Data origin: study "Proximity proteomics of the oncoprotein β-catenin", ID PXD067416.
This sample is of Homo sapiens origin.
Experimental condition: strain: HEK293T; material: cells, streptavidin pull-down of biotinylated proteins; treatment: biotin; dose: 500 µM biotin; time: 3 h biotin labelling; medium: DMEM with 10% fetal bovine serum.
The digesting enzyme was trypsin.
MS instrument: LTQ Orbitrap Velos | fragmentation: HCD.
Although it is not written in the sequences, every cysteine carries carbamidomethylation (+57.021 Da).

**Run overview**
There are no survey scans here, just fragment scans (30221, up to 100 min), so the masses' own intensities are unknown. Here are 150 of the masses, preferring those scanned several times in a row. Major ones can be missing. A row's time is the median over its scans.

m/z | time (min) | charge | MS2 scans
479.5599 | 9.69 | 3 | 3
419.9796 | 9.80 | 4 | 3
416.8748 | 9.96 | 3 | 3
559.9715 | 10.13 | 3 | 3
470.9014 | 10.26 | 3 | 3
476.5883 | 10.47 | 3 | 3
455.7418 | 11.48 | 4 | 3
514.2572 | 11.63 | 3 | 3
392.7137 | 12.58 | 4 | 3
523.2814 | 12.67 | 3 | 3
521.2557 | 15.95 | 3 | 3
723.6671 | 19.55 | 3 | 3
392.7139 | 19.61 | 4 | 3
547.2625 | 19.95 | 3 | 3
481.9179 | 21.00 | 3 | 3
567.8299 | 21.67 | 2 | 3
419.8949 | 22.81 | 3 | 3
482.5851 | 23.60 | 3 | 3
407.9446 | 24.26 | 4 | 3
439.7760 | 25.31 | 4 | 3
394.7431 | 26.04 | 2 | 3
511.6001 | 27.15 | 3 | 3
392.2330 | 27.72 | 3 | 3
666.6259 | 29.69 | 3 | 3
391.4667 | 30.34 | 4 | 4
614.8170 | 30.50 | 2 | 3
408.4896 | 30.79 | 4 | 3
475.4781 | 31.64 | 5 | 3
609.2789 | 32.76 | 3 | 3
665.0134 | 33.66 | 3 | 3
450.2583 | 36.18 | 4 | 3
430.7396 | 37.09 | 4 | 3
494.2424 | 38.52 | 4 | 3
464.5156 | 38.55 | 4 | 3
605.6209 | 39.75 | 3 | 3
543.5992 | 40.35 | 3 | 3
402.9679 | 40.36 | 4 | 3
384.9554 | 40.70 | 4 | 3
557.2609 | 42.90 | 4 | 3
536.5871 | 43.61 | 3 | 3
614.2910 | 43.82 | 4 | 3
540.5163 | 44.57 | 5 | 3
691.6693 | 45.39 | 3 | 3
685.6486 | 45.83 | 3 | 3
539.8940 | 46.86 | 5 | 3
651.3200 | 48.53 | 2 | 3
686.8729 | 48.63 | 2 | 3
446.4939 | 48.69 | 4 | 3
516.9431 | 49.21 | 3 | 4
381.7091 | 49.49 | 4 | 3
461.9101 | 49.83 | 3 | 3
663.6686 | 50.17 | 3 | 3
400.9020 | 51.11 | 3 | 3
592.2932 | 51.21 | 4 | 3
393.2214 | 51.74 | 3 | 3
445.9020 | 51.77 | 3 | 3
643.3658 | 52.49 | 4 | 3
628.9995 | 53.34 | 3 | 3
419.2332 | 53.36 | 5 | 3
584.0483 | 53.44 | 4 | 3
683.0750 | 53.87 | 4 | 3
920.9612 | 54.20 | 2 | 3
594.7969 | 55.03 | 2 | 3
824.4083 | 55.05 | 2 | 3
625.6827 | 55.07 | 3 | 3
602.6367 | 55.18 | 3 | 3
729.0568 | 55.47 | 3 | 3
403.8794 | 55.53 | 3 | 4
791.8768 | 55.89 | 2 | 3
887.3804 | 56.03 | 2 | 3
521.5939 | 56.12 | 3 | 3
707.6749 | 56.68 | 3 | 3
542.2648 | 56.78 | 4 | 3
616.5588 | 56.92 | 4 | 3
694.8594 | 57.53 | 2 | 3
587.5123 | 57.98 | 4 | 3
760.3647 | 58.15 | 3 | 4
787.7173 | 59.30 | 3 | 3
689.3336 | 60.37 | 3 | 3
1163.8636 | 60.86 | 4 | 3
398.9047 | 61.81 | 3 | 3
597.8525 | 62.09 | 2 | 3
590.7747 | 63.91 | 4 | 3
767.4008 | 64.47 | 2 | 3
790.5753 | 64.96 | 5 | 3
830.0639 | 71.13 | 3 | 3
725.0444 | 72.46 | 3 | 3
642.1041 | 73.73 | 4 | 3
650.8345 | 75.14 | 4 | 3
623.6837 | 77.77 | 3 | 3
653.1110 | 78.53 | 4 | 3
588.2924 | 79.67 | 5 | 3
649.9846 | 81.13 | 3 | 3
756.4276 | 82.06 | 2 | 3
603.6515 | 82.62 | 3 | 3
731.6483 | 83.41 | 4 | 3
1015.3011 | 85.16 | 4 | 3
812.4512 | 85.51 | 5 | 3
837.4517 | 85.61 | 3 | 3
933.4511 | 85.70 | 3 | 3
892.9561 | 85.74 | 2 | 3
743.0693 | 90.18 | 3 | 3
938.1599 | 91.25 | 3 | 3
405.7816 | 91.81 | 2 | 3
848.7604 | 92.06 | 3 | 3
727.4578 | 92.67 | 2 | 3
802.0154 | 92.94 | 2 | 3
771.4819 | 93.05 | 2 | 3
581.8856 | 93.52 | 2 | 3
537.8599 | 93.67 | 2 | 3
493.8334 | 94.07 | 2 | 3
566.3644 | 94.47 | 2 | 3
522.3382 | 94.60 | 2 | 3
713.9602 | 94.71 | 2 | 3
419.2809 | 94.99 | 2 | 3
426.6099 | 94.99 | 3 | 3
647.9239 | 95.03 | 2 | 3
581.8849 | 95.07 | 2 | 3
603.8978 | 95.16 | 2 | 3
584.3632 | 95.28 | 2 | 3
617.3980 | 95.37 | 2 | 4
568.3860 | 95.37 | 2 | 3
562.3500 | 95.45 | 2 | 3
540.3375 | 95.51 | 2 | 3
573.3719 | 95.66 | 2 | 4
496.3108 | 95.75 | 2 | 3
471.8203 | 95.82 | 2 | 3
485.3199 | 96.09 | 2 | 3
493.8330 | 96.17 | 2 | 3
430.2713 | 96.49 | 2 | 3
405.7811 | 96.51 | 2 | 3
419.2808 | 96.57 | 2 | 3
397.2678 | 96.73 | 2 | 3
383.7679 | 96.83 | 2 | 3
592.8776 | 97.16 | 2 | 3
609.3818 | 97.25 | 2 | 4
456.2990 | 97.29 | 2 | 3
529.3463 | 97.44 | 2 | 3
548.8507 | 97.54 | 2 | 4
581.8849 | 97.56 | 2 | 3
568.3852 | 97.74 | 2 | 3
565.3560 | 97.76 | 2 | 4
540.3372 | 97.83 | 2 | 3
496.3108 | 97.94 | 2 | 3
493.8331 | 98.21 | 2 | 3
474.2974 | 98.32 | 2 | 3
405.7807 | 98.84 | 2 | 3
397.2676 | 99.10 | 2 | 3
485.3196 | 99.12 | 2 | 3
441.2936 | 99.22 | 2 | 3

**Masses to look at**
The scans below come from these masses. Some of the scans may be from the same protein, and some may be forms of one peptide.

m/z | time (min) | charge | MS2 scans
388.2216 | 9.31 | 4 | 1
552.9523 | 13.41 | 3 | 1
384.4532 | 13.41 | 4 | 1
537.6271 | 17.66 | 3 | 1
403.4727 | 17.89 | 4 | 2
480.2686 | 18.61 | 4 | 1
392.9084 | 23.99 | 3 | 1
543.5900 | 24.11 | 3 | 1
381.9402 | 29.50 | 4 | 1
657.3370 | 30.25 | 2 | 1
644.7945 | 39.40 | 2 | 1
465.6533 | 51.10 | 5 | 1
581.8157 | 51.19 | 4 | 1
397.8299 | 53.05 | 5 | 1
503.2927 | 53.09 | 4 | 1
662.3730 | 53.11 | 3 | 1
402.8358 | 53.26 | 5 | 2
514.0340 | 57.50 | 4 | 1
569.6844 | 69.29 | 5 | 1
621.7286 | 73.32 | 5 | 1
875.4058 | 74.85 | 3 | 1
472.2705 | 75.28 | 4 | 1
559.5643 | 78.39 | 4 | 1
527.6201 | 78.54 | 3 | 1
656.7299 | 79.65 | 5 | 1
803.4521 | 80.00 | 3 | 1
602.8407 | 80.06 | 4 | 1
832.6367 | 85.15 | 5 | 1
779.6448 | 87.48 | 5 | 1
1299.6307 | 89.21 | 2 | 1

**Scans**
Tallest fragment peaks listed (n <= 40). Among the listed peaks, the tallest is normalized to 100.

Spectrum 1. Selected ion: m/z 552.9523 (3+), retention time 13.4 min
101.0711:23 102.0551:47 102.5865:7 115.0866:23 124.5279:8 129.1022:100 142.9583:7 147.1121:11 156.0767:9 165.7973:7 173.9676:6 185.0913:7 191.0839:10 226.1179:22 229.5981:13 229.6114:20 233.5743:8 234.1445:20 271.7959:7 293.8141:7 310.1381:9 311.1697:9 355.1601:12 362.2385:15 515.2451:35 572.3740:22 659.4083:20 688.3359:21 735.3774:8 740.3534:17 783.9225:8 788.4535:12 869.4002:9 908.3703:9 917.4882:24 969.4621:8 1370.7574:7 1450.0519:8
Peak annotations:
  147.1121 y1 +K
  234.1445 y2 +S
  362.2385 y3 +K
  572.3740 y5 +PL
  659.4083 y6 +S
  788.4535 y7 +E
  917.4882 y8 +E
  515.2451 b5
  740.3534 b7 +PQ
  869.4002 b8 +E
  129.1022 y1-H2O
  311.1697 b3-H2O
  185.0913 b4-NH3++
  355.1601 internal-EPQ
  101.0711 Imm-Q
  102.0551 Imm-E
Peptide: KAEGEPQEESPLKSK
How sure: 99%
Also possible: none found

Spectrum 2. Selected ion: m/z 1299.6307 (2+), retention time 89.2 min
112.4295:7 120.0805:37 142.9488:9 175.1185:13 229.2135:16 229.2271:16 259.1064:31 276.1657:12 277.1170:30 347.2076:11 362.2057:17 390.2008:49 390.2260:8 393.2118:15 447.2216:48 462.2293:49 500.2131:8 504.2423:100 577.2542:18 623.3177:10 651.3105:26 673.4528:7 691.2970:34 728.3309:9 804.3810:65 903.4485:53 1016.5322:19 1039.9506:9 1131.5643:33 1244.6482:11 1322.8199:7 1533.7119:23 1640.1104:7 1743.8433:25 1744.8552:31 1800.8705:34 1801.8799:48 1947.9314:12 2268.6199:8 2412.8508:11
Peak annotations:
  175.1185 y1 +R
  276.1657 y2 +T
  462.2293 y4 +GE
  577.2542 y5 +D
  691.2970 y6 +N
  804.3810 y7 +L
  903.4485 y8 +V
  1016.5322 y9 +I
  1131.5643 y10 +D
  1244.6482 y11 +I
  1533.7119 y13 +CE
  1743.8433 y15 +PI
  1800.8705 y16 +G
  1947.9314 y17 +F
  277.1170 b2 +[Acetyl]-SF
  390.2008 b3 +L
  447.2216 b4 +G
  504.2423 b5 +G
  651.3105 b6 +F
  259.1064 b2-H2O
  362.2057 a3
  623.3177 a6
  500.2131 internal-PICE
  120.0805 Imm-F
  1744.8552 y15 isotope
  1801.8799 y16 isotope
Peptide: [Acetyl]-SFLGGFFGPICEIDIVLNDGETR
How sure: 99%
Also possible: none found

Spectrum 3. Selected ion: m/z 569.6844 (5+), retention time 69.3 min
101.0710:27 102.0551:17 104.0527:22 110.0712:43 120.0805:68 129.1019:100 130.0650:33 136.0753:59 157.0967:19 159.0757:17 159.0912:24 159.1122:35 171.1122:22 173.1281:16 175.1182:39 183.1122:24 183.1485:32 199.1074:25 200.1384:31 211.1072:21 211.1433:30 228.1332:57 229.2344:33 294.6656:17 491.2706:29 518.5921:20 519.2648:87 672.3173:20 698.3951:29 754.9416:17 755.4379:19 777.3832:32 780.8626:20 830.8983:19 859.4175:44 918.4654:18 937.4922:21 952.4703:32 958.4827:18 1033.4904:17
Peak annotations:
  175.1182 y1 +R
  937.4922 y7
  780.8626 y12++
  519.2648 b4
  859.4175 b7 +PWG
  958.4827 b8 +V
  200.1384 y3-NH3++
  491.2706 a4
  101.0710 Imm-Q
  102.0551 Imm-E
  110.0712 Imm-H
  120.0805 Imm-F
  136.0753 Imm-Y
  159.0912 Imm-W
Peptide: ARQYPWGVVQVENENHCDFVKLR
How sure: 90%
Also possible: none found

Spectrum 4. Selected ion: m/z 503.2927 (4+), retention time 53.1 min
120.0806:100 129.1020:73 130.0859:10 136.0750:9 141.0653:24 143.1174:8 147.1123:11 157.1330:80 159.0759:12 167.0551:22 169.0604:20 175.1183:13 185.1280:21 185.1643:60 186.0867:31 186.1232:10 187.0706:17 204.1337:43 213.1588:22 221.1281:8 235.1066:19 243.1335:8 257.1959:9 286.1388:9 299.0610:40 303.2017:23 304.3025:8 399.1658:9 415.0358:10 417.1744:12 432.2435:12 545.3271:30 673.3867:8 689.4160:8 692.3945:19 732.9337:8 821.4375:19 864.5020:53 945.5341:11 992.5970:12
Peak annotations:
  175.1183 y1 +R
  864.5020 y7
  992.5970 y8 +K
  689.4160 y12++
  732.9337 y13++ +S
  213.1588 b2 +IV
  185.1643 a2
  286.1388 internal-VAD
  120.0806 Imm-F
Peptide: IVADFSASVKKPHTLLQR
How sure: 90%
Also possible: none found

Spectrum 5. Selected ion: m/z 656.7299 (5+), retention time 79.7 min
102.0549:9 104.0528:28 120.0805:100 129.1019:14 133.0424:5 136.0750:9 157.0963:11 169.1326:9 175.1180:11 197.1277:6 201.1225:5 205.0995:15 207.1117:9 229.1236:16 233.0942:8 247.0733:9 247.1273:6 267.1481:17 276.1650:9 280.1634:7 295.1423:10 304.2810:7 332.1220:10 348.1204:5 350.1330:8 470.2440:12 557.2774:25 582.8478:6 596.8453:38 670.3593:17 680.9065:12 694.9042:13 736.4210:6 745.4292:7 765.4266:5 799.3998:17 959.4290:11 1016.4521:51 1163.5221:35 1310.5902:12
Peak annotations:
  175.1180 y1 +R
  276.1650 y2 +T
  470.2440 y4 +GH
  557.2774 y5 +S
  670.3593 y6 +L
  799.3998 y7 +E
  959.4290 y8 +C
  1016.4521 y9 +G
  1163.5221 y10 +F
  1310.5902 y11 +F
  596.8453 b13++
  694.9042 b15++ +PV
  745.4292 b16++ +T
  736.4210 b16-H2O++
  129.1019 internal-GV-CO
  157.0963 internal-GV
  169.1326 internal-VP-CO
  197.1277 internal-VP
  201.1225 internal-VT
  205.0995 internal-TM-CO
  233.0942 internal-TM
  247.0733 internal-MD
  267.1481 internal-FF-CO
  295.1423 internal-FF
  332.1220 internal-DSF-H2O
  348.1204 internal-TMD
  350.1330 internal-DSF
  102.0549 Imm-E
  104.0528 Imm-M
  120.0805 Imm-F
  133.0424 Imm-C(cam)
Peptide: TRAGGVGGLRVPAPVTMDSFFFGCELSGHTR
How sure: 90%
Also possible: none found

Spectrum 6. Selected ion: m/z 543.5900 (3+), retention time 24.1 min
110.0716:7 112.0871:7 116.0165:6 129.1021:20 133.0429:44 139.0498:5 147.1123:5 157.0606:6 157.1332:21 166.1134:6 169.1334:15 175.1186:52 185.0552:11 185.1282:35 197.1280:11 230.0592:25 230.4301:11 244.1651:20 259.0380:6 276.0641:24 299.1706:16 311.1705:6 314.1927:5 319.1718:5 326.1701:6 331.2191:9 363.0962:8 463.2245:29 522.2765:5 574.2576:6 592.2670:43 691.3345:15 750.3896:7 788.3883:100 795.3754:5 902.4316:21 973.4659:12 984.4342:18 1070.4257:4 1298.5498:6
Peak annotations:
  175.1186 y1 +R
  331.2191 y2 +R
  166.1134 y2++
  276.0641 b2 +CD
  363.0962 b3 +S
  1070.4257 b9
  1298.5498 b11 +ID
  314.1927 y2-NH3
  133.0429 a1
  522.2765 internal-DLRH
  110.0716 Imm-H
  112.0871 Imm-R-NH3
Peptide: CDSADLRHDIDRR
How sure: 99%
Also possible: none found

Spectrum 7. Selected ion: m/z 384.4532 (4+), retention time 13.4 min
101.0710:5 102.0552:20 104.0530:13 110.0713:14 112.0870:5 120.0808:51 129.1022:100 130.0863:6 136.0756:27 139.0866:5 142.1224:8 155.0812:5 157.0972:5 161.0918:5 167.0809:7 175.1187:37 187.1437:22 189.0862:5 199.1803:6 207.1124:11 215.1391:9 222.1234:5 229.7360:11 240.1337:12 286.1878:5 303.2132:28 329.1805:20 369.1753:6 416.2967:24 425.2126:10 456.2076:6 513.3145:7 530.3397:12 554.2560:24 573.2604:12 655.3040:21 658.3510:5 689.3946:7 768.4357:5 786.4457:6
Peak annotations:
  303.2132 y2 +RK
  689.3946 y5 +EEK
  786.4457 y6 +P
  215.1391 b2 +TL
  329.1805 b3 +N
  129.1022 y1-H2O
  130.0863 y1-NH3
  286.1878 y2-NH3
  768.4357 y6-H2O
  187.1437 a2
  102.0552 Imm-E
  104.0530 Imm-M
  112.0870 Imm-R-NH3
Peptide: TLNMTTSPEEKRK
How sure: 90%
Also possible: none found

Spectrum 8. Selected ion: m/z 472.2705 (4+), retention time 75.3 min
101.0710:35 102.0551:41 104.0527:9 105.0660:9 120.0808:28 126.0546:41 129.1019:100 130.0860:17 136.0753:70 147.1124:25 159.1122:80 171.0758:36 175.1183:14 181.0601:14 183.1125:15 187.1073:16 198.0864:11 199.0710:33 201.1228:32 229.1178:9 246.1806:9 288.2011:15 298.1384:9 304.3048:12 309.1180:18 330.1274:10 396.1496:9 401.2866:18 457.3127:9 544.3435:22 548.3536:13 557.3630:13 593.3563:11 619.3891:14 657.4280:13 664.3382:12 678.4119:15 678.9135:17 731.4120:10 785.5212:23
Peak annotations:
  147.1124 y1 +K
  246.1806 y2 +V
  544.3435 y5 +GIQ
  657.4280 y6 +L
  785.5212 y7 +K
  457.3127 y8++ +K
  678.4119 y12++
  129.1019 y1-H2O
  130.0860 y1-NH3
  199.0710 b2-H2O
  102.0551 a1
  330.1274 internal-EEA
  101.0710 Imm-Q
  678.9135 y12++ isotope
Peptide: ESQSVEEALKKLGIQVK
How sure: 90%
Also possible: none found

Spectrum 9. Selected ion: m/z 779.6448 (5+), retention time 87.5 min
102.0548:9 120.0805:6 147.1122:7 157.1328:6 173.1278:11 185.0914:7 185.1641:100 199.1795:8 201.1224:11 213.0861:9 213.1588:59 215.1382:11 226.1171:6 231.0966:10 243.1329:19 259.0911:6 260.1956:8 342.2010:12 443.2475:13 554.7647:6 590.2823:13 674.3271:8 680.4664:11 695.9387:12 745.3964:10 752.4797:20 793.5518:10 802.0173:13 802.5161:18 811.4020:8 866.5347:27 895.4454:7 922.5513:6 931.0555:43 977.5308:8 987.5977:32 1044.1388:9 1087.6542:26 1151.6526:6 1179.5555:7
Peak annotations:
  147.1122 y1 +K
  260.1956 y2 +L
  680.4664 y6
  793.5518 y7 +L
  695.9387 y12++
  752.4797 y13++ +I
  802.0173 y14++ +V
  866.5347 y15++ +E
  931.0555 y16++ +E
  987.5977 y17++ +L
  1044.1388 y18++ +L
  1087.6542 y19++ +S
  213.1588 b2 +VL
  342.2010 b3 +E
  443.2475 b4 +T
  811.4020 b15++
  922.5513 y16-NH3++
  895.4454 b17-H2O++
  185.1641 a2
  173.1278 internal-TV-CO
  201.1224 internal-TV
  213.0861 internal-ET-H2O
  215.1382 internal-IT
  226.1171 internal-PQ
  231.0966 internal-ET
  243.1329 internal-LE
  259.0911 internal-EE
  102.0548 Imm-E
  802.5161 y14++ isotope
Peptide: VLETPQEIHTVSSEAVSLLEEVITPRKDLPPLLLK
How sure: 90%
Also possible: none found

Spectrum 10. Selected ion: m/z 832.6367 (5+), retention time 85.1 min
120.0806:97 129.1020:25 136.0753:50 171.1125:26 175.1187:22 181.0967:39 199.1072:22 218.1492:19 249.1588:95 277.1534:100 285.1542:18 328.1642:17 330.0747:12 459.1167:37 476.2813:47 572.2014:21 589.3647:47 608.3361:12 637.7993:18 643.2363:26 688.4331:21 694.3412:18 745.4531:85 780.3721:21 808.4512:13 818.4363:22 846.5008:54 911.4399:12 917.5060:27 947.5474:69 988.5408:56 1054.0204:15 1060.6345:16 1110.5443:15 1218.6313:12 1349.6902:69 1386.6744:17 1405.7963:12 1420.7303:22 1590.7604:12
Peak annotations:
  175.1187 y1 +R
  476.2813 y4 +STL
  589.3647 y5 +L
  688.4331 y6 +V
  745.4531 y7 +G
  846.5008 y8 +T
  947.5474 y9 +T
  1060.6345 y10 +L
  1405.7963 y13 +PTF
  1386.6744 b11
  1590.7604 b13 +FG
  171.1125 internal-PT-CO
  181.0967 internal-PT-H2O
  199.1072 internal-PT
  249.1588 internal-YI-CO
  277.1534 internal-YI
  120.0806 Imm-F
  136.0753 Imm-Y
Peptide: MCHNVNRVVYIFGPPVKEPPTDVTPTFLTTGVLSTLR at M+3
How sure: 85%
Also possible: none found

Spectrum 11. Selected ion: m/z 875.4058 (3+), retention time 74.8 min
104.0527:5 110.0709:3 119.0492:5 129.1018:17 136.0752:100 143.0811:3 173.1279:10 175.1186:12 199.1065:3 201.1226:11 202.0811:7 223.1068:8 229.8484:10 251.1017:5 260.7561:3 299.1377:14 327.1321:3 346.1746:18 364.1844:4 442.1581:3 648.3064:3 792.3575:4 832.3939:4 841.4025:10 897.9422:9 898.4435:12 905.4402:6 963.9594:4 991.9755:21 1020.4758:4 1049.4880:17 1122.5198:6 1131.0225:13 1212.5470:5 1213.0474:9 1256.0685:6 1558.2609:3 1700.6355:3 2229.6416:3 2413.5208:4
Peak annotations:
  175.1186 y1 +R
  792.3575 y6
  841.4025 y14++
  897.9422 y15++ +I
  991.9755 y17++ +GM
  1049.4880 y18++ +D
  1131.0225 y19++ +Y
  1212.5470 y20++ +Y
  1256.0685 y21++ +S
  201.1226 b2 +LS
  364.1844 b3 +Y
  832.3939 y14-H2O++
  346.1746 b3-H2O
  173.1279 a2
  199.1065 internal-TP
  223.1068 internal-SY-CO
  251.1017 internal-SY
  299.1377 internal-YY-CO
  327.1321 internal-YY
  442.1581 internal-YYD
  104.0527 Imm-M
  136.0752 Imm-Y
  898.4435 y15++ isotope
  1213.0474 y20++ isotope
Peptide: LSYYDGMIQLNYRGGTPYNNER
How sure: 90%
Also possible: none found

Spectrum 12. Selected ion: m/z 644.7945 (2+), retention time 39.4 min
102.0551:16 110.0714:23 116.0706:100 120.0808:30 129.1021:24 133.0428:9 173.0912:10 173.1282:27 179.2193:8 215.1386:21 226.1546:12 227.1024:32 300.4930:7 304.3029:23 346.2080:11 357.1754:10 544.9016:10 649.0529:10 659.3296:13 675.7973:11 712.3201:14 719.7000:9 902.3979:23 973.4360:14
Peak annotations:
  116.0706 y1 +P
  902.3979 b10
  973.4360 b11 +A
  227.1024 y2-H2O
  226.1546 internal-PK
  102.0551 Imm-E
  120.0808 Imm-F
Peptide: GGFPKDAGDGAAEP
How sure: 60%
Also possible: none found

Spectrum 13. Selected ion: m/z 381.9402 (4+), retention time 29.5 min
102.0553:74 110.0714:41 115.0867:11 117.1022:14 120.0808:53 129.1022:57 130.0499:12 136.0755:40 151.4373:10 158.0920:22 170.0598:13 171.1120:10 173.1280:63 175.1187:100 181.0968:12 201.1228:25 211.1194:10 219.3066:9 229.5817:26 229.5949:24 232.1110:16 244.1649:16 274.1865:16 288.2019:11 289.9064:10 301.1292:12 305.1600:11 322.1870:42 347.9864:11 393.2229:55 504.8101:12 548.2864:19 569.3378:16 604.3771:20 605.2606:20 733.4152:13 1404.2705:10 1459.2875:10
Peak annotations:
  175.1187 y1 +R
  322.1870 y2 +F
  393.2229 y3 +A
  605.2606 b5
  158.0920 y1-NH3
  305.1600 y2-NH3
  232.1110 a2
  102.0553 Imm-E
  110.0714 Imm-H
  120.0808 Imm-F
Peptide: VCHAHPTLSEAFR
How sure: 85%
Also possible: none found

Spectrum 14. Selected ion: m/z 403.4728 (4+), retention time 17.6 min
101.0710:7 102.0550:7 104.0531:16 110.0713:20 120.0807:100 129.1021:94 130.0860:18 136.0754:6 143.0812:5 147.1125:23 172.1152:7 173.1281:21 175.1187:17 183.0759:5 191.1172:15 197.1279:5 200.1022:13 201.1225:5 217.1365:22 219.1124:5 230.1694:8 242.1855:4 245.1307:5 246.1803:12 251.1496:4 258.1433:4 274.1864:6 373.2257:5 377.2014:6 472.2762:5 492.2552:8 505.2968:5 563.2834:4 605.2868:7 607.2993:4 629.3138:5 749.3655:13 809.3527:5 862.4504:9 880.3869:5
Peak annotations:
  147.1125 y1 +K
  246.1803 y2 +V
  472.2762 y4 +PE
  563.2834 y10++
  242.1855 b2 +IK
  373.2257 b3 +M
  492.2552 b9++
  129.1021 y1-H2O
  130.0860 y1-NH3
  102.0550 Imm-E
  104.0531 Imm-M
  110.0713 Imm-H
Peptide: IKMIASDSHRPEVK
How sure: 99%
Also possible: none found

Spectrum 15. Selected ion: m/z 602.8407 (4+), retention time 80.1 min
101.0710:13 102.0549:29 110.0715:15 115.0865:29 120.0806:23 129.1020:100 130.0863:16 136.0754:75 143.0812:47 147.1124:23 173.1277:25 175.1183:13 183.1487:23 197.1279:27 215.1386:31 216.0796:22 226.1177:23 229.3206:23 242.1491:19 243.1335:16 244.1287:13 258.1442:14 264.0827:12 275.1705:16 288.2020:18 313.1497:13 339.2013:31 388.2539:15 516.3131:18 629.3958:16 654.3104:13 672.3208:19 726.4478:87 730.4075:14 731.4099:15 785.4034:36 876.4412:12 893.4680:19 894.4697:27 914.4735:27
Peak annotations:
  147.1124 y1 +K
  275.1705 y2 +Q
  388.2539 y3 +I
  516.3131 y4 +Q
  629.3958 y5 +I
  726.4478 y6 +P
  244.1287 b2 +DK
  672.3208 b6
  785.4034 b7 +L
  129.1020 y1-H2O
  130.0863 y1-NH3
  258.1442 y2-NH3
  226.1177 b2-H2O
  654.3104 b6-H2O
  101.0710 Imm-Q
  102.0549 Imm-E
Peptide: DKPTETLLNTVKDNLPIQIQK
How sure: 90%
Also possible: none found
Probable second peptide in the scan: AAVPSGASTGIYEALELR/3 at m/z 602.32, with b2 143.0812, y1 175.1183, b3 242.1491, y2 288.2020, b4 339.2013, y6 730.4075, y7 893.4680

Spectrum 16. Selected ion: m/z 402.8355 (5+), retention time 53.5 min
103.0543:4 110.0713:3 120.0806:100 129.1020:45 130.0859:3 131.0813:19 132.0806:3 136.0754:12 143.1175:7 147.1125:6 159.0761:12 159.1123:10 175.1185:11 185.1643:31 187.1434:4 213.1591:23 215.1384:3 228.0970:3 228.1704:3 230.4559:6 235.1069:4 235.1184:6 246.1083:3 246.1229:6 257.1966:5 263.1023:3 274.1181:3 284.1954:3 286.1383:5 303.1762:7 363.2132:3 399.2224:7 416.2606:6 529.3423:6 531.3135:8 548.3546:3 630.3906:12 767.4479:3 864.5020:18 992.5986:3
The same neutral mass as scan 4, at another charge and at about the same time. Recurring here: that scan's b2, y1, y7 and y8.
Peak annotations:
  175.1185 y1 +R
  303.1762 y2 +Q
  416.2606 y3 +L
  529.3423 y4 +L
  630.3906 y5 +T
  767.4479 y6 +H
  864.5020 y7 +P
  992.5986 y8 +K
  213.1591 b2 +IV
  284.1954 b3 +A
  399.2224 b4 +D
  185.1643 a2
  131.0813 internal-SA-CO
  159.0761 internal-SA
  187.1434 internal-TL-CO
  215.1384 internal-TL
  228.0970 internal-SAS-H2O
  228.1704 internal-VK
  235.1069 internal-FS
  235.1184 internal-PH
  246.1083 internal-SAS
  257.1966 internal-KK
  263.1023 internal-DF
  286.1383 internal-VAD
  363.2132 internal-KPH
  110.0713 Imm-H
  120.0806 Imm-F
Peptide: IVADFSASVKKPHTLLQR
How sure: 99%
Also possible: none found

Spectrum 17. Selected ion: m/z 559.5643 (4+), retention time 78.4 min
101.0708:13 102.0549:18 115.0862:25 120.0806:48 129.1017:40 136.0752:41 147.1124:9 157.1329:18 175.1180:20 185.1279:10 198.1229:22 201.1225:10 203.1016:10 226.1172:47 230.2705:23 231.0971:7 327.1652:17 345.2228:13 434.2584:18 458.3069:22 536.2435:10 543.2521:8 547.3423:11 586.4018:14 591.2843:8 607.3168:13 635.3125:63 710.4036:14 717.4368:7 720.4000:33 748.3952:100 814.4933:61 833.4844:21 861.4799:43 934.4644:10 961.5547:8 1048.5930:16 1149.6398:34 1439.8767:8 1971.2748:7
Peak annotations:
  175.1180 y1 +R
  345.2228 y3 +LG
  458.3069 y4 +L
  586.4018 y5 +K
  717.4368 y6 +M
  814.4933 y7 +P
  961.5547 y8 +F
  1048.5930 y9 +S
  1149.6398 y10 +T
  536.2435 b4
  635.3125 b5 +V
  748.3952 b6 +L
  861.4799 b7 +L
  607.3168 a5
  720.4000 a6
  833.4844 a7
  198.1229 internal-PQ-CO
  201.1225 internal-TV
  226.1172 internal-PQ
  327.1652 internal-PQT
  101.0708 Imm-Q
  120.0806 Imm-F
  136.0752 Imm-Y
Peptide: YRDTVLLPQTSFPMKLLGR
How sure: 99%
Also possible: none found

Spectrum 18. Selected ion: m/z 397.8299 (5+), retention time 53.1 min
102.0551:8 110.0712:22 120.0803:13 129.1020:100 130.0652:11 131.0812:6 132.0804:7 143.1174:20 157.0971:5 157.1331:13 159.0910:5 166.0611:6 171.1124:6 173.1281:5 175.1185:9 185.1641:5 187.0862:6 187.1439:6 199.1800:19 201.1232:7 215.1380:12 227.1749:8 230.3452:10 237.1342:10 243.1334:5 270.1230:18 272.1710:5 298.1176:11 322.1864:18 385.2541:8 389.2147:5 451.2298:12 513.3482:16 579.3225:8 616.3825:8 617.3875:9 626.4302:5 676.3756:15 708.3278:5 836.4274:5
Peak annotations:
  175.1185 y1 +R
  322.1864 y2 +F
  451.2298 y3 +E
  708.3278 y5 +EQ
  836.4274 y6 +K
  227.1749 b2 +LL
  199.1800 a2
  102.0551 Imm-E
  110.0712 Imm-H
  120.0803 Imm-F
Peptide: LLASTLVHSVKKEQEFR
How sure: 90%
Also possible: none found

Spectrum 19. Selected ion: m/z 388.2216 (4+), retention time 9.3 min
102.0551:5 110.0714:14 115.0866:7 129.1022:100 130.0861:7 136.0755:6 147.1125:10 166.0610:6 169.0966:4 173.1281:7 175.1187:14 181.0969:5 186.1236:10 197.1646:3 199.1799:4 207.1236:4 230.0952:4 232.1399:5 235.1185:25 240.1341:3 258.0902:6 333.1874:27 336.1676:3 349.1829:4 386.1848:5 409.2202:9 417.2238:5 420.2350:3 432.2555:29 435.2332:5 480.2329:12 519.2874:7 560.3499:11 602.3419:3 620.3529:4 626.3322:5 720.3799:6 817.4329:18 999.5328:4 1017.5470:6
Peak annotations:
  175.1187 y1 +R
  232.1399 y2 +G
  333.1874 y3 +T
  432.2555 y4 +V
  560.3499 y5 +K
  720.3799 y6 +C
  817.4329 y7 +P
  409.2202 y7++
  1017.5470 y9 +TV
  626.3322 y11++ +PH
  999.5328 y9-H2O
  336.1676 internal-PHT
  386.1848 internal-PCK
  420.2350 internal-GKPH
  435.2332 internal-PHTV
  110.0714 Imm-H
Peptide: IGKPHTVPCKVTGR
How sure: 99%
Also possible: none found

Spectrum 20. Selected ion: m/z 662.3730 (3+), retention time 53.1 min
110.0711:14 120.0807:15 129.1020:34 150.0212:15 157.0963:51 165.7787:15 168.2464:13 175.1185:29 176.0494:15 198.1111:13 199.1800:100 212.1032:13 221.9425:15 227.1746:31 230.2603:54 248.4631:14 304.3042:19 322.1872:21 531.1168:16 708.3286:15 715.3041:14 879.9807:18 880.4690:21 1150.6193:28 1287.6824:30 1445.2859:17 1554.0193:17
The same neutral mass as scan 18, in a different charge state and at about the same time. Shared peaks include that scan's b2, y1, y2 and y5.
Peak annotations:
  175.1185 y1 +R
  322.1872 y2 +F
  708.3286 y5 +EQE
  1150.6193 y9
  1287.6824 y10 +H
  879.9807 y15++
  227.1746 b2 +LL
  199.1800 a2
  110.0711 Imm-H
  120.0807 Imm-F
Peptide: LLASTLVHSVKKEQEFR
How sure: 90%
Also possible: none found

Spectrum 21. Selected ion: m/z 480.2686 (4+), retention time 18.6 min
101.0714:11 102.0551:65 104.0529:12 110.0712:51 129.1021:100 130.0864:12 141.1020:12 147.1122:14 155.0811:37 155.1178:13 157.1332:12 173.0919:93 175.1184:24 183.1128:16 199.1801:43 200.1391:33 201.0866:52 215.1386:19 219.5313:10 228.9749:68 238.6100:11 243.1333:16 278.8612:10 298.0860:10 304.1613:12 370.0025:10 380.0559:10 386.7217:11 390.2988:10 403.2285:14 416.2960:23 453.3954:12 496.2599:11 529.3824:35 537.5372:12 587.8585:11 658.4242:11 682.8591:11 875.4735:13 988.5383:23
Peak annotations:
  147.1122 y1 +K
  416.2960 y3 +IR
  529.3824 y4 +L
  658.4242 y5 +E
  988.5383 y8 +NDT
  201.0866 b2 +AE
  129.1021 y1-H2O
  130.0864 y1-NH3
  200.1391 y3-NH3++
  173.0919 a2
  102.0551 Imm-E
  110.0712 Imm-H
Peptide: AELIKTHHNDTELIRK
How sure: 90%
Also possible: none found

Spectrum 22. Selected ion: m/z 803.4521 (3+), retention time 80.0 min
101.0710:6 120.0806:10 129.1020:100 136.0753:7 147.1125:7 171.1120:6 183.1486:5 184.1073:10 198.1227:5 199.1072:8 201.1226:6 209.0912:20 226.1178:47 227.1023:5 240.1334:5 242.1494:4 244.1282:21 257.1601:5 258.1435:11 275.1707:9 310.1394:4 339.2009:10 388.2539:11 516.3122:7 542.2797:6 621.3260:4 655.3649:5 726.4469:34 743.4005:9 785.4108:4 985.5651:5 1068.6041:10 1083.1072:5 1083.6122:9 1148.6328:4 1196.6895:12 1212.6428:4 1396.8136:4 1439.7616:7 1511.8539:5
The same neutral mass as scan 15, in a different charge state and at about the same time. The peaks in common include that scan's b2, y1, y2, y3, y4 and y6.
Peak annotations:
  147.1125 y1 +K
  275.1707 y2 +Q
  388.2539 y3 +I
  516.3122 y4 +Q
  726.4469 y6 +PI
  1068.6041 y9 +DNL
  1196.6895 y10 +K
  1396.8136 y12 +TV
  1083.1072 y19++
  244.1282 b2 +DK
  1212.6428 b11
  129.1020 y1-H2O
  257.1601 y2-H2O
  258.1435 y2-NH3
  226.1178 b2-H2O
  227.1023 b2-NH3
  171.1120 internal-PT-CO
  199.1072 internal-PT
  201.1226 internal-TV
  242.1494 internal-IQ
  339.2009 internal-PIQ
  542.2797 internal-PTETL
  655.3649 internal-PTETLL
  101.0710 Imm-Q
  1083.6122 y19++ isotope
Peptide: DKPTETLLNTVKDNLPIQIQK
How sure: 99%
Also possible: none found

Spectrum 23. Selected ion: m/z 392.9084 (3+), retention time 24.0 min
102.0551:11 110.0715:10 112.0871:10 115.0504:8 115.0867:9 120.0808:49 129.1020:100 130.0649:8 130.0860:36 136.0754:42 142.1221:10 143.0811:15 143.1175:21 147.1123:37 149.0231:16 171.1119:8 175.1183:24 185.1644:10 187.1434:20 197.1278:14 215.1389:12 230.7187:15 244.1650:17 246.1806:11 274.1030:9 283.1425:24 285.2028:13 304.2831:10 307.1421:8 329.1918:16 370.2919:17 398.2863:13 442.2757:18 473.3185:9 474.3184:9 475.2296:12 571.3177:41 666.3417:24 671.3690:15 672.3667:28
Peak annotations:
  147.1123 y1 +K
  246.1806 y2 +V
  197.1278 y3++ +F
  666.3417 y6 +GDT
  285.2028 b2 +RK
  398.2863 b3 +I
  129.1020 y1-H2O
  130.0860 y1-NH3
  370.2919 a3
  274.1030 internal-GDT
  112.0871 Imm-R-NH3
  120.0808 Imm-F
Peptide: RKIIGDTFVK
How sure: 99%
Also possible: none found

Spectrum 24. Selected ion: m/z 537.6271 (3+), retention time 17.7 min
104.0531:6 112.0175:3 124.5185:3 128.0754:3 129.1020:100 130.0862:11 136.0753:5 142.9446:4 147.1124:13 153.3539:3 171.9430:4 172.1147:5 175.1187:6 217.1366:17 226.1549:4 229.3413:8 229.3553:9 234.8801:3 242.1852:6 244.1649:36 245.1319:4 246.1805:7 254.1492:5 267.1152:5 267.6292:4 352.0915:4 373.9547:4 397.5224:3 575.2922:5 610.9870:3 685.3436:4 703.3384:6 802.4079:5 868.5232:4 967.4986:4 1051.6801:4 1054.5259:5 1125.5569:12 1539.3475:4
Same neutral mass as scan 14, in a different charge state and at about the same time. Recurring here: that scan's b2, y1 and y2.
Peak annotations:
  147.1124 y1 +K
  246.1805 y2 +V
  967.4986 y8
  1054.5259 y9 +S
  1125.5569 y10 +A
  685.3436 y12++ +MI
  242.1852 b2 +IK
  129.1020 y1-H2O
  130.0862 y1-NH3
  104.0531 Imm-M
Peptide: IKMIASDSHRPEVK
How sure: 90%
Also possible: none found

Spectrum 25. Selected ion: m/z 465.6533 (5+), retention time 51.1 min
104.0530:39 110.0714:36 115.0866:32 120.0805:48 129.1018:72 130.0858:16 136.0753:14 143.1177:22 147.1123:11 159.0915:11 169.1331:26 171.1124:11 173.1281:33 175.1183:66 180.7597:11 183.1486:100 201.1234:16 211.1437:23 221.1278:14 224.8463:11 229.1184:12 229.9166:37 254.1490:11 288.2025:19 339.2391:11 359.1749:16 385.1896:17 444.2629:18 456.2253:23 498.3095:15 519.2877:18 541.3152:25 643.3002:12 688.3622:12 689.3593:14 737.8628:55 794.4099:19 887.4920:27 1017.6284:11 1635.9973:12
Peak annotations:
  175.1183 y1 +R
  519.2877 y4 +TKD
  887.4920 y8
  737.8628 y13++
  794.4099 y14++ +L
  444.2629 b4
  541.3152 b5 +P
  104.0530 Imm-M
Peptide: LKMAPVPLDDSNRPASLTKDR
How sure: 90%
Also possible: none found

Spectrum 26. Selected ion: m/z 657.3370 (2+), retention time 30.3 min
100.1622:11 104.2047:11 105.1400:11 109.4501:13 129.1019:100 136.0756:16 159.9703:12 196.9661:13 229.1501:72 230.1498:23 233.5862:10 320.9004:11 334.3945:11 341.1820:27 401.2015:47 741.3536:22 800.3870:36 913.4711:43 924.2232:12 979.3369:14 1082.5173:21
Peak annotations:
  401.2015 y4
  800.3870 b7
  913.4711 b8 +L
Peptide: LRQSGEELPPTS
How sure: 60%
Also possible: none found

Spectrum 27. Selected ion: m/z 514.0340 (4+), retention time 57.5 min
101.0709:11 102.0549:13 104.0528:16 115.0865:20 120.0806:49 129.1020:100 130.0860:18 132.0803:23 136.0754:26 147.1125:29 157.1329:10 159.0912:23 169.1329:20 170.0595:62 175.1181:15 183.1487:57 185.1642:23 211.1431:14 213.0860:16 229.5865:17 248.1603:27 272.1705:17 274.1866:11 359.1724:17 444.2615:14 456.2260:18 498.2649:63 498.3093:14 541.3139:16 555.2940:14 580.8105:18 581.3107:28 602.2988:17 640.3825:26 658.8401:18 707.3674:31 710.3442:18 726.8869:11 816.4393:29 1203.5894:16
Against scan 25, this peptide measures about 271.12 Da lighter. Shared peaks include scan 25's b4 and b5. Moved by the same mass, divided by the ion's charge: that scan's y4 to 248.1603 (y2 here), y13++ to 602.2988 (y11++ here), y14++ to 658.8401 (y12++ here).
Peak annotations:
  147.1125 y1 +K
  248.1603 y2 +T
  1203.5894 y11
  602.2988 y11++
  658.8401 y12++ +L
  707.3674 y13++ +P
  444.2615 b4
  541.3139 b5 +P
  640.3825 b6 +V
  129.1020 y1-H2O
  130.0860 y1-NH3
  104.0528 Imm-M
Peptide: LKMAPVPLDDSNRPASLTK
How sure: 90%
Also possible: none found

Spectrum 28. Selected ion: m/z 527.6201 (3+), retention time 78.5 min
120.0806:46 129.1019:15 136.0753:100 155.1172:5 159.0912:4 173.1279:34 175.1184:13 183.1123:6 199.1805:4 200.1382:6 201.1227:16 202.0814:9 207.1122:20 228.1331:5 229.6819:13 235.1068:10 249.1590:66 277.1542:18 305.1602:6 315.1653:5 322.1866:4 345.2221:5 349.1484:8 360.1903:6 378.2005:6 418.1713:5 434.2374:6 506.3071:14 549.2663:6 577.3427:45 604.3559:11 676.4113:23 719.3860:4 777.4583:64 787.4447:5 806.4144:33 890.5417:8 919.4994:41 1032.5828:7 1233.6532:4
Peak annotations:
  175.1184 y1 +R
  345.2221 y3 +VA
  604.3559 y5 +MK
  719.3860 y6 +D
  360.1903 y6++
  806.4144 y7 +S
  919.4994 y8 +I
  1032.5828 y9 +I
  1233.6532 y11 +SN
  201.1227 b2 +IS
  549.2663 b5 +FSN
  183.1123 b2-H2O
  173.1279 a2
  315.1653 internal-SNI
  349.1484 internal-FSN
  120.0806 Imm-F
Peptide: ISFSNIISDMKVAR
How sure: 99%
Also possible: none found

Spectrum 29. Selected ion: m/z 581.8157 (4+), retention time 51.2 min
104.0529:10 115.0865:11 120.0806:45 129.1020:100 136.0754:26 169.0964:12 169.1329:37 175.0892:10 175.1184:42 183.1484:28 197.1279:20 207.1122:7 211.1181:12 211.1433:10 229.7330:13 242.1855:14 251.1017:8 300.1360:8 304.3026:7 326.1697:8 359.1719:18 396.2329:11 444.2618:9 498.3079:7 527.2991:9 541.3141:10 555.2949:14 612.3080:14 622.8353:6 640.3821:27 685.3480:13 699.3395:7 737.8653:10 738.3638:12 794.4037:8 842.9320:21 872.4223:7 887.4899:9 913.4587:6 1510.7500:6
Same neutral mass as scan 25, in a different charge state and at about the same time. Recurring here: that scan's b4, b5, y1, y8, y13++ and y14++.
Peak annotations:
  175.1184 y1 +R
  887.4899 y8
  622.8353 y11++ +SNR
  737.8653 y13++ +DD
  794.4037 y14++ +L
  842.9320 y15++ +P
  242.1855 b2 +LK
  444.2618 b4 +MA
  541.3141 b5 +P
  640.3821 b6 +V
  300.1360 internal-MAP
  326.1697 internal-PLD
  104.0529 Imm-M
  738.3638 y13++ isotope
Peptide: LKMAPVPLDDSNRPASLTKDR
How sure: 90%
Also possible: none found

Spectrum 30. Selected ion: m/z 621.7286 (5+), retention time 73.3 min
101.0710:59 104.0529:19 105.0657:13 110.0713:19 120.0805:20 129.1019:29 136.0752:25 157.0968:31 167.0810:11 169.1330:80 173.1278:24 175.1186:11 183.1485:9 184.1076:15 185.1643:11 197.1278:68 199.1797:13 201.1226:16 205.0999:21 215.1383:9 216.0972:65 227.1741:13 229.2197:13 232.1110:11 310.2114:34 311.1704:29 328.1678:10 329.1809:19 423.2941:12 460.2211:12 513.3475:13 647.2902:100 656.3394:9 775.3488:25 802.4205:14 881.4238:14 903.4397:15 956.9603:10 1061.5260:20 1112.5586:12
Peak annotations:
  175.1186 y1 +R
  647.2902 y5
  775.3488 y6 +Q
  903.4397 y7 +K
  1061.5260 y17++
  201.1226 b2 +IS
  329.1809 b3 +Q
  460.2211 b4 +M
  656.3394 b6 +PV
  311.1704 b3-H2O
  173.1278 a2
  310.2114 internal-PVI
  328.1678 internal-MPV
  423.2941 internal-PVIL
  101.0710 Imm-Q
  104.0529 Imm-M
  110.0713 Imm-H
  120.0805 Imm-F
Peptide: ISQMPVILTPLHFDRDPLQKQPSCQR
How sure: 90%
Also possible: none found

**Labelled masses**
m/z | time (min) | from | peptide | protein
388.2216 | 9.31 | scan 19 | IGKPHTVPCKVTGR | RPS2
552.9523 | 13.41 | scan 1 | KAEGEPQEESPLKSK | BCLAF1
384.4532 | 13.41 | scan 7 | TLNMTTSPEEKRK | GMPS
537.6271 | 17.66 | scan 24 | IKMIASDSHRPEVK | BCLAF1
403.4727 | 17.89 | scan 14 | IKMIASDSHRPEVK | BCLAF1
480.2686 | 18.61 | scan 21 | AELIKTHHNDTELIRK | GMPS
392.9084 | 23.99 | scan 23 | RKIIGDTFVK | GMPS
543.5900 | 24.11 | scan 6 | CDSADLRHDIDRR | BCLAF1
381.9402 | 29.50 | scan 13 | VCHAHPTLSEAFR | -
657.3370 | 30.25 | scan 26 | LRQSGEELPPTS (uncertain) | SPAG7, if the peptide is right
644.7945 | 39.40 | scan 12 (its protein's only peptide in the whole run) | GGFPKDAGDGAAEP (uncertain) | C1orf122, if the peptide is right (rests on one peptide)
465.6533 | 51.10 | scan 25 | LKMAPVPLDDSNRPASLTKDR | BCLAF1
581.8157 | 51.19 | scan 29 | LKMAPVPLDDSNRPASLTKDR | BCLAF1
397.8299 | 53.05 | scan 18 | LLASTLVHSVKKEQEFR | BCLAF1
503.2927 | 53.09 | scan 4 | IVADFSASVKKPHTLLQR | GMPS
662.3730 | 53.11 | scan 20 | LLASTLVHSVKKEQEFR | BCLAF1
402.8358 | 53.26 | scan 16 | IVADFSASVKKPHTLLQR | GMPS
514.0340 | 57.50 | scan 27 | LKMAPVPLDDSNRPASLTK | BCLAF1
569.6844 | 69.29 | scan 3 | ARQYPWGVVQVENENHCDFVKLR | SEPTIN8 (or a close relative)
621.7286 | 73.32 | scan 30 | ISQMPVILTPLHFDRDPLQKQPSCQR | GMPS
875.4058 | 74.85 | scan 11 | LSYYDGMIQLNYRGGTPYNNER | IGF2R
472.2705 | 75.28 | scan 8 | ESQSVEEALKKLGIQVK | GMPS
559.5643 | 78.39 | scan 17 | YRDTVLLPQTSFPMKLLGR | IARS2
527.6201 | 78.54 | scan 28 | ISFSNIISDMKVAR | MRPS31
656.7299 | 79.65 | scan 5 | TRAGGVGGLRVPAPVTMDSFFFGCELSGHTR | NPM3
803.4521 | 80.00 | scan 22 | DKPTETLLNTVKDNLPIQIQK | STRBP
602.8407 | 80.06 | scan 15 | DKPTETLLNTVKDNLPIQIQK | STRBP
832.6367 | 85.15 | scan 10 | MCHNVNRVVYIFGPPVKEPPTDVTPTFLTTGVLSTLR at M+3 | GMPS
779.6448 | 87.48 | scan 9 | VLETPQEIHTVSSEAVSLLEEVITPRKDLPPLLLK | NAT10
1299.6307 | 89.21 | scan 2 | [Acetyl]-SFLGGFFGPICEIDIVLNDGETR | VPS26A

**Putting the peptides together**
- Scans 1, 6, 14, 18, 20, 24, 25, 27 and 29: 6 peptides of Bcl-2-associated transcription factor 1 (BCLAF1, Q9NYF8). These scans cover residues 168-182, 535-586 and 688-700 of its 920 residues.
- Scans 4, 7, 8, 10, 16, 21, 23 and 30: 7 peptides of GMP synthase [glutamine-hydrolyzing] (GMPS, P49915). These scans cover residues 279-295, 326-346, 385-400, 468-485, 553-589 and 608-633 of its 693 residues.